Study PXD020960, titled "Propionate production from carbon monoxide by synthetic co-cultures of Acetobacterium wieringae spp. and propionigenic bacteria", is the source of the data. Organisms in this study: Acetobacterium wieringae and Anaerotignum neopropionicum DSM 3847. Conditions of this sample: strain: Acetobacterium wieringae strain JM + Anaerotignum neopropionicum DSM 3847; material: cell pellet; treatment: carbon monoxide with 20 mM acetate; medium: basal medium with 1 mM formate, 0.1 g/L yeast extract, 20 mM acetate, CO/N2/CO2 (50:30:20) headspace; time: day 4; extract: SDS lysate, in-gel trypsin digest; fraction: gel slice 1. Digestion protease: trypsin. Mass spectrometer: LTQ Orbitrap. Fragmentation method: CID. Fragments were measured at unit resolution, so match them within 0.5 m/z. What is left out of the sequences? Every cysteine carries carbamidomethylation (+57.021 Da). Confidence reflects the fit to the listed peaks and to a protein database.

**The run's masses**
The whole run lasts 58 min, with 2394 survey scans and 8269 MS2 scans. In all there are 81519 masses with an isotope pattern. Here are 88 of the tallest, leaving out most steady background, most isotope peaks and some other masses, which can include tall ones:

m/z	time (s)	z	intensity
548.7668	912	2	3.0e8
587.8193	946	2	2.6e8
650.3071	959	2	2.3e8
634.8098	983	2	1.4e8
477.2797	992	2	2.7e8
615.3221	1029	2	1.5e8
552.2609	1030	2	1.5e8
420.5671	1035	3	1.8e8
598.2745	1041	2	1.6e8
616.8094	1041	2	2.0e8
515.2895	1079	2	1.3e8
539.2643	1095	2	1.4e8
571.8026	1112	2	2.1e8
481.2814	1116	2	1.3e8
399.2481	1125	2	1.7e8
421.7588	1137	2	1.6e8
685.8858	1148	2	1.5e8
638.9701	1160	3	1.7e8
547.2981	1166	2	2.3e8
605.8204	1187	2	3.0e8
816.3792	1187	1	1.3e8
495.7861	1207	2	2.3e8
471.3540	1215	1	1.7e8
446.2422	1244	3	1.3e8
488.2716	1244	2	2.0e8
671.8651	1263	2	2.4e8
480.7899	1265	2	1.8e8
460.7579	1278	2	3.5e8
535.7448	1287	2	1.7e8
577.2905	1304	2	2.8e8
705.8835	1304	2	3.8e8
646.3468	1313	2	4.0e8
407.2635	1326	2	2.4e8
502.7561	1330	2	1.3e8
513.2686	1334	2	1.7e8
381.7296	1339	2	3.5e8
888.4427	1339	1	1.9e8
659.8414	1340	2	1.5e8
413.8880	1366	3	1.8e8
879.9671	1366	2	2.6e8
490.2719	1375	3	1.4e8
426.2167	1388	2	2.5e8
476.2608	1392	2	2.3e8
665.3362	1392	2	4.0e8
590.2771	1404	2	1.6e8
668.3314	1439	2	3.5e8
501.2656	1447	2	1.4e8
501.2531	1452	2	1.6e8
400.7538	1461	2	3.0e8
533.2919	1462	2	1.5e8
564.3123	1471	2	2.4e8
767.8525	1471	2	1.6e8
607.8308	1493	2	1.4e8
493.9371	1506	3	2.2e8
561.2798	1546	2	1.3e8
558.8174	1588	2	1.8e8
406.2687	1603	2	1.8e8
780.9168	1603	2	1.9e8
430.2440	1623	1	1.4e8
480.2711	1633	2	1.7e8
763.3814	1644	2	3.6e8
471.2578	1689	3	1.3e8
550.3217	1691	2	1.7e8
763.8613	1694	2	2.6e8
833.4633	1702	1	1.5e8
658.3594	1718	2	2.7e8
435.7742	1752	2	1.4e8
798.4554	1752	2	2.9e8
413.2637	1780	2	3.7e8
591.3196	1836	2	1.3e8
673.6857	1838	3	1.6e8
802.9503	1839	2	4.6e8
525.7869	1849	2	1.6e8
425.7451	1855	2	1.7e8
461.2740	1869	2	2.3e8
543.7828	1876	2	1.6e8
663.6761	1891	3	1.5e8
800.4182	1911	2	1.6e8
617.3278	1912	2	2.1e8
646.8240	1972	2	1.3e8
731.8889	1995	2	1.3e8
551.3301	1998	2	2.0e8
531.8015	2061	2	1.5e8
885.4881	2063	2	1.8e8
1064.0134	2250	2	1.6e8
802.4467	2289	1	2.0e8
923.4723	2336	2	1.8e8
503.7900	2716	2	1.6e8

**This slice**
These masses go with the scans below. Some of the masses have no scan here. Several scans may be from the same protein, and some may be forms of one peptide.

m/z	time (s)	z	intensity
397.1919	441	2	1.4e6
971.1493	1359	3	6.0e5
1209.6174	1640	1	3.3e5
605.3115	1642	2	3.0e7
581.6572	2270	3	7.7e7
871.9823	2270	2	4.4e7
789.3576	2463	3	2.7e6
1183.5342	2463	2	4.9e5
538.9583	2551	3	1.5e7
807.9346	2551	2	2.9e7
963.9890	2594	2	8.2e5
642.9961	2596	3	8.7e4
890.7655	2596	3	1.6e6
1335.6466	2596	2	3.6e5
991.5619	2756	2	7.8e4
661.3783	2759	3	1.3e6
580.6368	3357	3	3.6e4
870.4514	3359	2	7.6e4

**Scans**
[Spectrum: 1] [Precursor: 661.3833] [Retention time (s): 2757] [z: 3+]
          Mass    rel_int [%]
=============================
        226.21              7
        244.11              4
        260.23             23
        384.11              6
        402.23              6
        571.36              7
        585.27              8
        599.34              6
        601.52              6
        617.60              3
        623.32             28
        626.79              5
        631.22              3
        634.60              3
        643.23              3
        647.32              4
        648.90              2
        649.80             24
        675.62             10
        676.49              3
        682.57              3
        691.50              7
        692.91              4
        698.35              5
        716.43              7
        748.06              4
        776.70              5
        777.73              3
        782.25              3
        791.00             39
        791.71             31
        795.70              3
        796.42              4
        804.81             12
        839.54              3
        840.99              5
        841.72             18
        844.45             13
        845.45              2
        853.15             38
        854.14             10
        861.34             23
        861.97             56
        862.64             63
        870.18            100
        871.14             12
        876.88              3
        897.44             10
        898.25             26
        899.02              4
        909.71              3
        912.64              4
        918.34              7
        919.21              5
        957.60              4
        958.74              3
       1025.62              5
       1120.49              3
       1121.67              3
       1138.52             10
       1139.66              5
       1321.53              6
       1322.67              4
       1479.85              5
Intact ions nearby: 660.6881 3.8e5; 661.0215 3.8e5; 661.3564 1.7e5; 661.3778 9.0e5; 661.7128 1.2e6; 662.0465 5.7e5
Top hit: DKGTPVNEALIKDILDIK (good)
From: Ldh family oxidoreductase (FXB42_14035, A0A5D0WJB7)
Ions assigned: y16++ at 870.18 | b16++ at 861.97 | y14++ at 791.00 | b16-H2O++ at 853.15 | y17+++ at 623.32 | y2 at 260.23 | y15++ at 841.72 | y7 at 844.45 | b15++ at 804.81 | b11 at 1138.52 | b2-H2O at 226.21 | b13++ at 691.50 | y10++ at 571.36 | y6 at 716.43 | b4-H2O at 384.11 | b4 at 402.23 | y5 at 601.52 | b11 iso1 at 1139.66 | b10 at 1025.62 | y6-H2O at 698.35 | b9 at 912.64 | y12++ at 692.91 | y8 at 957.60 | b2 at 244.11 | b14++ at 748.06 | y8 iso1 at 958.74 | y7 iso1 at 845.45

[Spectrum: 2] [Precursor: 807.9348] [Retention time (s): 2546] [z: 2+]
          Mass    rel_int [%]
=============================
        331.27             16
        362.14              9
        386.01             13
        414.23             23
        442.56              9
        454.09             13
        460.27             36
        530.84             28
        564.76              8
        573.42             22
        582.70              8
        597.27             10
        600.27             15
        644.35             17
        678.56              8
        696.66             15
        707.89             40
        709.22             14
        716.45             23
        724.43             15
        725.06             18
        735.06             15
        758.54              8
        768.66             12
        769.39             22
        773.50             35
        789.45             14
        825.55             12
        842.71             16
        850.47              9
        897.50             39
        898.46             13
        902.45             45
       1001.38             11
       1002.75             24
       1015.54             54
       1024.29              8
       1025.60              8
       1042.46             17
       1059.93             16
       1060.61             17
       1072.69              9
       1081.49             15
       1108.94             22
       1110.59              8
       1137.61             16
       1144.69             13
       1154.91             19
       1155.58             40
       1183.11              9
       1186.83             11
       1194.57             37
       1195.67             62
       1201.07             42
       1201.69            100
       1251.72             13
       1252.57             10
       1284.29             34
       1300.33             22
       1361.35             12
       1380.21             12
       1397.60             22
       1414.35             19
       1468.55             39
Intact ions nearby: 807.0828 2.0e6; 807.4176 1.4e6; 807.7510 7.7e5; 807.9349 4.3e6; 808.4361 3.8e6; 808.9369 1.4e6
Top hit: VTNVGELEEALELAK (firm)
From: CO-methylating acetyl-CoA synthase (cdhC, A0A5D0WUM4)
Ions assigned: y11 at 1201.69 | y9 at 1015.54 | y8 at 902.45 | y13++ at 707.89 | b11 at 1155.58 | b14 at 1468.55 | y4 at 460.27 | y7 at 773.50 | b4 at 414.23 | y5 at 573.42 | b13 at 1397.60 | y6 at 644.35 | b10 at 1042.46 | y3 at 331.27 | b11-H2O at 1137.61 | b6 at 600.27 | y10 at 1144.69 | b5-NH3 at 454.09 | b10-NH3 at 1025.60 | y14++ at 758.54

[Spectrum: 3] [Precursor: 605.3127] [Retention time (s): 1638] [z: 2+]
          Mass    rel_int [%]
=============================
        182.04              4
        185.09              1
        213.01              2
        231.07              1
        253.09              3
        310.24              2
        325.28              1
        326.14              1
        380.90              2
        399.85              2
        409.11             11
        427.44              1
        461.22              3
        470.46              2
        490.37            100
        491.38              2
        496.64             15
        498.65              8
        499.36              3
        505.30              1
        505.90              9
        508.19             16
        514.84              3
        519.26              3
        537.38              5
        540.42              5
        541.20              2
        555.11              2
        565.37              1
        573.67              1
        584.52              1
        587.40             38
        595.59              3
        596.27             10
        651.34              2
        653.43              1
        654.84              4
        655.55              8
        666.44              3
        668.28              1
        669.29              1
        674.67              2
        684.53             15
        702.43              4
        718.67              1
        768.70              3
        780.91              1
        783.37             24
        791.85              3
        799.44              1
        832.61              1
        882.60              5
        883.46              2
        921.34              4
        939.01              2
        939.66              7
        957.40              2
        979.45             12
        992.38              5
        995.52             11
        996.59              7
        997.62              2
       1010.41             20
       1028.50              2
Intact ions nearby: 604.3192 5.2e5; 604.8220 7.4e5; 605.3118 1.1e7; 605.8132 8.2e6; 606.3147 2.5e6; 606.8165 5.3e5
Top hit: ETPVKFPGTAY (firm)
From: CO-methylating acetyl-CoA synthase (cdhC, A0A5D0WUM4)
Ions assigned: y9++ at 490.37 | y7 at 783.37 | b10-H2O at 1010.41 | y5 at 508.19 | b6-H2O at 684.53 | y9 at 979.45 | b4-H2O at 409.11 | p-H2O++ at 596.27 | b10-H2O++ at 505.90 | b9-H2O at 939.66 | y8 at 882.60 | b5-H2O at 537.38 | b6 at 702.43 | y1 at 182.04 | y2 at 253.09 | y8 iso1 at 883.46 | b9 at 957.40

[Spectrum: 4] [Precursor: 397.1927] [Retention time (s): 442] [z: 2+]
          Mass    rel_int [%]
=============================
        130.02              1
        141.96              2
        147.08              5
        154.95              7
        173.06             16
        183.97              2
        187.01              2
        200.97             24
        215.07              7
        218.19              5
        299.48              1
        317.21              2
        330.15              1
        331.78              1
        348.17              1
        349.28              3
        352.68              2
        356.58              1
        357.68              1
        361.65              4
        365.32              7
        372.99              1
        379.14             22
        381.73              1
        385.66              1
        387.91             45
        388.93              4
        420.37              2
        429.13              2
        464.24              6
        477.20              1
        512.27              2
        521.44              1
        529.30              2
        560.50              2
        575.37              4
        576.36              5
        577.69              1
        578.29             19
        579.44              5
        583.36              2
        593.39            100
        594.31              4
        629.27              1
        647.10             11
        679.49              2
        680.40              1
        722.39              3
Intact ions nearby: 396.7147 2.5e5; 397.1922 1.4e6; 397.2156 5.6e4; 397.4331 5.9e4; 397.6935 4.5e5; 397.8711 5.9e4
Top hit: AEEM[+15.9949]VAK (firm)
From: CO-methylating acetyl-CoA synthase (cdhC, A0A5D0WUM4)
Ions assigned: y5 at 593.39 | p-H2O++ at 387.91 | b2 at 200.97 | a2 at 173.06 | b6 at 647.10 | y4 at 464.24 | y2 at 218.19 | y1 at 147.08 | y6++ at 361.65 | y5-H2O at 575.37 | y5 iso1 at 594.31 | y6 at 722.39 | y3 at 317.21

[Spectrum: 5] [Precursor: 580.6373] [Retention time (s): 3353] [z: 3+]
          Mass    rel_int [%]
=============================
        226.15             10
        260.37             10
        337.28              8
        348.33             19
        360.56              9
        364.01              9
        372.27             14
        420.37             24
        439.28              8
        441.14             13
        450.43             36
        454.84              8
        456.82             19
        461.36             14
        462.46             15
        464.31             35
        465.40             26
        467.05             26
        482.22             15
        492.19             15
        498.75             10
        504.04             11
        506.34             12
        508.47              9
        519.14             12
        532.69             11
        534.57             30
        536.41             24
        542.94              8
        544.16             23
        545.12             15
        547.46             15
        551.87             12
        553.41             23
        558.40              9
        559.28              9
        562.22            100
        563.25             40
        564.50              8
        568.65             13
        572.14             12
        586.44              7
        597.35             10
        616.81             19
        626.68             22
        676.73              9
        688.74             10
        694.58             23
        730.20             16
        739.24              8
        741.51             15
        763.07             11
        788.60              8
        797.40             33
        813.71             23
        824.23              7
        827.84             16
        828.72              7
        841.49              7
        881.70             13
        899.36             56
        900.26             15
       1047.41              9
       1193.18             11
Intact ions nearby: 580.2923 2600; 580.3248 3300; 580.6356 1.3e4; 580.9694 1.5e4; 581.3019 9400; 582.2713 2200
Top hit: IPFDILEAFM[+15.9949]TDALK (firm)
From: Ldh family oxidoreductase (FXB42_14035, A0A5D0WJB7)
Ions assigned: b8 at 899.36 | b8++ at 450.43 | b14++ at 797.40 | y6 at 694.58 | y8++ at 456.82 | y5 at 547.46 | b8 iso1 at 900.26 | b10++ at 597.35 | y2 at 260.37 | b14-H2O++ at 788.60 | y7 at 841.49 | b5 at 586.44

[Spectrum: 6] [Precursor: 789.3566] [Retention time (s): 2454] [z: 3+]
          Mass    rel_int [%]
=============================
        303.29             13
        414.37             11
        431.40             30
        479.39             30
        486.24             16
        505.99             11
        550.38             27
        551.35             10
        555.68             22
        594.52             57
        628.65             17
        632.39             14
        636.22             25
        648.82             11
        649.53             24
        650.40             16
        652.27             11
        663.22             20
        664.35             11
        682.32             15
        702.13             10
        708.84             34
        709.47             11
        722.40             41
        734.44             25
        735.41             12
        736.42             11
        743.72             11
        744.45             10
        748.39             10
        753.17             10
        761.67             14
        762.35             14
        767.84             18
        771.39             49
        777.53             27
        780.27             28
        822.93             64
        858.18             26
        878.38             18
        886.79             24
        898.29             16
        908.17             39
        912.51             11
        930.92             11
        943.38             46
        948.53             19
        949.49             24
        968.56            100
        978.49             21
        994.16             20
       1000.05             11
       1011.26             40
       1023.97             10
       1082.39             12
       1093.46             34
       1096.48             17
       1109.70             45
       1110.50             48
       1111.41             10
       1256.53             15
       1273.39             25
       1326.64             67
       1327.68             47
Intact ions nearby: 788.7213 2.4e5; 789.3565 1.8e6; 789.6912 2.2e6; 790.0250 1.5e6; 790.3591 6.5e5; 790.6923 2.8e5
Top hit: M[+15.9949]NM[+15.9949]NLFDIVYDGQAQYQQR (firm)
From: CO-methylating acetyl-CoA synthase (cdhC, A0A5D0WUM4)
Ions assigned: b16++ at 968.56 | b14++ at 822.93 | y4 at 594.52 | b9 or y18++ at 1110.50 | y5 at 722.40 | b8 at 1011.26 | y9 at 1093.46 | y3 at 431.40 | b5 at 636.22 | b10 at 1273.39 | b15++ at 886.79 | b9++ at 555.68 | y8 at 978.49 | b18++ at 1096.48 | b7 at 898.29 | y10 at 1256.53 | y2 at 303.29

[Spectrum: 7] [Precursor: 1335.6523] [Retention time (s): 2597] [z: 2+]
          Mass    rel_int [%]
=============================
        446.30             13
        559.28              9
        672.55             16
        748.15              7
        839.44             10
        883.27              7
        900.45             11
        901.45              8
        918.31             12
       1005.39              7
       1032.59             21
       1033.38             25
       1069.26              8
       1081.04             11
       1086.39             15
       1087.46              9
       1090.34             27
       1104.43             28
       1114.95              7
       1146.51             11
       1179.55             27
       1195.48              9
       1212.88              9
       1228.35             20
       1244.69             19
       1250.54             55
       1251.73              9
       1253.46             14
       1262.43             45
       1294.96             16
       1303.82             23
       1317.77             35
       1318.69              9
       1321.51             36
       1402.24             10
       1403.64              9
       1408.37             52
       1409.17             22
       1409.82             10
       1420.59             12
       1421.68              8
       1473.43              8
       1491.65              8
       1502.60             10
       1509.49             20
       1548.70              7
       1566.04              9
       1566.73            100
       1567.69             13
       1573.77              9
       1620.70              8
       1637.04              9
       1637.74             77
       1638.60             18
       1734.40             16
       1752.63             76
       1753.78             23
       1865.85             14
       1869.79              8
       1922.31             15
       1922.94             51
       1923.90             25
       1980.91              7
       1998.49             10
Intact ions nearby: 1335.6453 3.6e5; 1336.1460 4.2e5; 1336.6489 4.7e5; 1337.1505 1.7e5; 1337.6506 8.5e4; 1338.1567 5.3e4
Top hit: TNYLQQGLDAGTSAAM[+15.9949]CAEIIEAVK (good)
From: CO-methylating acetyl-CoA synthase (cdhC, A0A5D0WUM4)
Ions assigned: y15 at 1566.73 | y16 at 1637.74 | y17 at 1752.63 | y11 at 1250.54 | y13 at 1408.37 | y19 at 1922.94 | b12 at 1262.43 | y12 at 1321.51 | b10 at 1104.43 | y10 at 1179.55 | y19 iso1 at 1923.90 | b9 at 1033.38 | y17 iso1 at 1753.78 | y9 at 1032.59 | y23++ at 1228.35 | y14 at 1509.49 | y6 at 672.55 | b10-H2O at 1086.39 | y18 at 1865.85 | y15 iso1 at 1567.69 | y4 at 446.30 | b14 at 1420.59 | b8 at 918.31 | y22++ at 1146.51 | y21-H2O++ at 1081.04 | b8-H2O at 900.45 | b14-NH3 at 1403.64 | y11 iso1 at 1251.73 | y5 at 559.28 | b15 at 1491.65 | b18 at 1869.79 | b15-H2O at 1473.43 | b14 iso1 at 1421.68 | b19-H2O at 1980.91 | b6 at 748.15 | a9 at 1005.39 | y15-H2O at 1548.70

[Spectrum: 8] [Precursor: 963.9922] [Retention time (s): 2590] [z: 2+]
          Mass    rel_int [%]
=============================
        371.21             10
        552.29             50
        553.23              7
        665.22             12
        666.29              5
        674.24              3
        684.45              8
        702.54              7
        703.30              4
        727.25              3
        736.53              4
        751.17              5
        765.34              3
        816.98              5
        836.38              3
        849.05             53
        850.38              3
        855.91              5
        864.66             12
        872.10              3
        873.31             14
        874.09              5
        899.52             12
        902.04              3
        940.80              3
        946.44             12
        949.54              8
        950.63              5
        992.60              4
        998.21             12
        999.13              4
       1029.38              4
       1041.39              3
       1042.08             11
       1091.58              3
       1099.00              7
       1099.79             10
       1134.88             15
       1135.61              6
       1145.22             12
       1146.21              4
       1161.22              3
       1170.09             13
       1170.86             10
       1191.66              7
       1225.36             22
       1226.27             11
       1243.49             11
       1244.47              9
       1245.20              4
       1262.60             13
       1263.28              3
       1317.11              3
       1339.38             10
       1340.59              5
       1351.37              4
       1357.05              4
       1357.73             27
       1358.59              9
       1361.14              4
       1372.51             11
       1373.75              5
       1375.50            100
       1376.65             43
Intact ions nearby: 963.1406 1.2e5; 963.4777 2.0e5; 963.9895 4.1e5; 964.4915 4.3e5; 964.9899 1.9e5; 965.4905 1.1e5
Top hit: ETPVKFPGTAYALPCIY (firm)
From: CO-methylating acetyl-CoA synthase (cdhC, A0A5D0WUM4)
Ions assigned: b13 at 1375.50 | y15++ at 849.05 | y4 at 552.29 | b13 iso1 at 1376.65 | b13-H2O at 1357.73 | y11 at 1225.36 | b16++ at 873.31 | b12 at 1262.60 | y7 or y16++ at 899.52 | y5 at 665.22 | y12 at 1372.51 | y11 iso1 at 1226.27 | b6-H2O at 684.45 | b11 at 1191.66 | y4 iso1 at 553.23 | y5 iso1 at 666.29 | a6 at 674.24

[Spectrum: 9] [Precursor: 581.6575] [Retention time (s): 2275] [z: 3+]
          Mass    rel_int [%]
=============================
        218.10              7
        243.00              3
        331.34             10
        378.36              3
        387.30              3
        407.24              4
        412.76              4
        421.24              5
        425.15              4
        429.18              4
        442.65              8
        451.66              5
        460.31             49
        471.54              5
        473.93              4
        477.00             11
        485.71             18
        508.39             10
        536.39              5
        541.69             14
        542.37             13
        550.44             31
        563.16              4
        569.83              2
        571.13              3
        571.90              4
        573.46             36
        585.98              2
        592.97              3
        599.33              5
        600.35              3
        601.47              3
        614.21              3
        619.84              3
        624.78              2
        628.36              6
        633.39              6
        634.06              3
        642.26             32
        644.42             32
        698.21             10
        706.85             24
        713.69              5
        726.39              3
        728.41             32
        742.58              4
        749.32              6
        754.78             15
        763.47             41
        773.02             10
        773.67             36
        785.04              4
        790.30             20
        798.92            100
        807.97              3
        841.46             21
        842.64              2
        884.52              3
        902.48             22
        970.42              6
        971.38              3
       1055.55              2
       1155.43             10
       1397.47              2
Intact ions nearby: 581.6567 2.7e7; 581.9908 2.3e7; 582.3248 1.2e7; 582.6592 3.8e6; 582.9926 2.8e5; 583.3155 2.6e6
Against scan 2, the neutral mass is about 128.10 Da heavier. Recurring here: scan 2's y3, y4, y5, y6, y7 and y8. Shifted by that mass: that scan's b4 to 542.37 (b5 here), b6 to 728.41 (b7 here).
Top hit: KVTNVGELEEALELAK (firm)
From: CO-methylating acetyl-CoA synthase (cdhC, A0A5D0WUM4)
Ions assigned: b15++ at 798.92 | y4 at 460.31 | b14++ at 763.47 | y7 at 773.67 | y5 at 573.46 | y6 at 644.42 | b7 at 728.41 | b12++ at 642.26 | b10++ at 550.44 | b13++ at 706.85 | y8 at 902.48 | b8 at 841.46 | b15-H2O++ or b15-NH3++ at 790.30 | b9++ at 485.71 | b14-H2O++ or b14-NH3++ at 754.78 | b10-H2O++ or b10-NH3++ at 541.69 | b5 at 542.37 | b9-H2O++ at 477.00 | y3 at 331.34 | b13-H2O++ or b13-NH3++ at 698.21 | y9++ at 508.39 | y2 at 218.10 | b12-H2O++ at 633.39 | b9 at 970.42 | b6 at 599.33 | b8++ at 421.24 | y8-H2O at 884.52 | y7++ at 387.30 | b9 iso1 at 971.38 | y15++ at 807.97 | b11++ at 585.98 | b8 iso1 at 842.64

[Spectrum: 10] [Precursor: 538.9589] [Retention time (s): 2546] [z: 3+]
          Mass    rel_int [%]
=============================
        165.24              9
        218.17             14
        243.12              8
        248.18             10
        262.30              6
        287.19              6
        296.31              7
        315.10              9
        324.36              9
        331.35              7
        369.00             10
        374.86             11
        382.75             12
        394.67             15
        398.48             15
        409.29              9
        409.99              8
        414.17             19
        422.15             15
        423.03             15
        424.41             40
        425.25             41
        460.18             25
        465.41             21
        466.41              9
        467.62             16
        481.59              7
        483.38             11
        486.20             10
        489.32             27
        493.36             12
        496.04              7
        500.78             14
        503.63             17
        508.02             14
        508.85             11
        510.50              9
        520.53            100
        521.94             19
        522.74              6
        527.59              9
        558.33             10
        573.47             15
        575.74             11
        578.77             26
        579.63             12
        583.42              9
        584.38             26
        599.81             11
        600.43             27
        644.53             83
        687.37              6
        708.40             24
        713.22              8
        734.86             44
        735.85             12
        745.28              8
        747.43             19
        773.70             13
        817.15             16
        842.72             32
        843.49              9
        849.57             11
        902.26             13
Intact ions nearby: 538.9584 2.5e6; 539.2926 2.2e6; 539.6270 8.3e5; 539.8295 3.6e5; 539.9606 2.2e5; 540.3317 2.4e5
Same neutral mass as scan 2, in a different charge state and at about the same time. Shared peaks include that scan's b4, b6, y3, y4, y5, y6 and y7.
Top hit: VTNVGELEEALELAK (firm)
From: CO-methylating acetyl-CoA synthase (cdhC, A0A5D0WUM4)
Ions assigned: y6 at 644.53 | b14++ at 734.86 | b8 at 842.72 | b6 at 600.43 | y4 at 460.18 | b4 at 414.17 | b10++ at 521.94 | b8++ at 422.15 | y5 at 573.47 | y2 at 218.17 | y7 at 773.70 | b3 at 315.10 | y3 at 331.35

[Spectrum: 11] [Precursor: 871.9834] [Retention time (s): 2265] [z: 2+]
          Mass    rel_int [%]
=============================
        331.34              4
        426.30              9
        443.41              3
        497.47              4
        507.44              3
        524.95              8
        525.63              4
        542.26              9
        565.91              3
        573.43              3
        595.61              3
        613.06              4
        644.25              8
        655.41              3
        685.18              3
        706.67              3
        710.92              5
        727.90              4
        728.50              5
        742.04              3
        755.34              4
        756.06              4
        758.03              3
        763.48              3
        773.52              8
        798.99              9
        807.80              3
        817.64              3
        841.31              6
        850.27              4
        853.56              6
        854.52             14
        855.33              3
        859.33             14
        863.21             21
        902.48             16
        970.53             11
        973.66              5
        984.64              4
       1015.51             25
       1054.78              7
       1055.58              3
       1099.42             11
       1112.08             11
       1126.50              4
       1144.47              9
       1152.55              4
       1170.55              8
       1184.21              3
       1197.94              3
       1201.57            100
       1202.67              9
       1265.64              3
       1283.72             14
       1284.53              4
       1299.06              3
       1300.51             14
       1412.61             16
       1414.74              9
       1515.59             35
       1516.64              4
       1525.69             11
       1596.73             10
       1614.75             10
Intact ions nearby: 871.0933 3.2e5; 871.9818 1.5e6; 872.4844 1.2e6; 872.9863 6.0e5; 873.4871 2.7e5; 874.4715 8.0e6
Same neutral mass as scan 9, at another charge and at about the same time. Shared peaks include scan 9's b8, b9, y3, y5, y6, y7, y8 and y15++.
Top hit: KVTNVGELEEALELAK (firm)
From: CO-methylating acetyl-CoA synthase (cdhC, A0A5D0WUM4)
Ions assigned: y11 at 1201.57 | y14 at 1515.59 | y9 at 1015.51 | p-H2O++ at 863.21 | b13 at 1412.61 | y8 at 902.48 | y12 at 1300.51 | b12 at 1283.72 | b10 at 1099.42 | b9 at 970.53 | b14 at 1525.69 | b15 at 1596.73 | y15 at 1614.75 | y10 at 1144.47 | b5 at 542.26 | y13 at 1414.74 | y11 iso1 at 1202.67 | b15++ or y15-H2O++ at 798.99 | b4-NH3 at 426.30 | y7 at 773.52 | b11 at 1170.55 | y6 at 644.25 | b8 at 841.31 | b7 at 728.50 | y10-H2O at 1126.50 | y7-H2O at 755.34 | b12 iso1 at 1284.53 | y3 at 331.34 | b11-H2O at 1152.55 | y14 iso1 at 1516.64 | y5 at 573.43 | b12-H2O at 1265.64 | y15++ at 807.80

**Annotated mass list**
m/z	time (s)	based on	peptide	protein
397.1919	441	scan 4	AEEM[+15.9949]VAK	cdhC
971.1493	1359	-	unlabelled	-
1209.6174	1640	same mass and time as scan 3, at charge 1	ETPVKFPGTAY	cdhC
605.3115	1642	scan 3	ETPVKFPGTAY	cdhC
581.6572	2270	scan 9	KVTNVGELEEALELAK	cdhC
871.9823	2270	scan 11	KVTNVGELEEALELAK	cdhC
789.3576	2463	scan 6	M[+15.9949]NM[+15.9949]NLFDIVYDGQAQYQQR	cdhC
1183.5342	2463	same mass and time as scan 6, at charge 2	M[+15.9949]NM[+15.9949]NLFDIVYDGQAQYQQR	cdhC
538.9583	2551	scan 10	VTNVGELEEALELAK	cdhC
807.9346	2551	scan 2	VTNVGELEEALELAK	cdhC
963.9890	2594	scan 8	ETPVKFPGTAYALPCIY	cdhC
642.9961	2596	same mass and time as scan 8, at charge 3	ETPVKFPGTAYALPCIY	cdhC
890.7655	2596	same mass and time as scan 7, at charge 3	TNYLQQGLDAGTSAAM[+15.9949]CAEIIEAVK	cdhC
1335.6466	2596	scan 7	TNYLQQGLDAGTSAAM[+15.9949]CAEIIEAVK	cdhC
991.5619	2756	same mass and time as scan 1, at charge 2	DKGTPVNEALIKDILDIK	Ldh family oxidoreductase (A0A5D0WJB7)
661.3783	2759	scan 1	DKGTPVNEALIKDILDIK	Ldh family oxidoreductase (A0A5D0WJB7)
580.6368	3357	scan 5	IPFDILEAFM[+15.9949]TDALK	Ldh family oxidoreductase (A0A5D0WJB7)
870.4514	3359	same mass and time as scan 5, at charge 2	IPFDILEAFM[+15.9949]TDALK	Ldh family oxidoreductase (A0A5D0WJB7)

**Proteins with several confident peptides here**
- Scans 1 and 5: 2 peptides of Ldh family oxidoreductase (FXB42_14035, A0A5D0WJB7). These scans cover residues 9-23 and 341-358 of its 372 residues.
- Scans 2, 3, 4, 6, 7, 8, 9, 10 and 11: 7 peptides of CO-methylating acetyl-CoA synthase (cdhC, A0A5D0WUM4). These scans cover residues 1-26, 34-50, 56-71 and 77-101 of its 724 residues.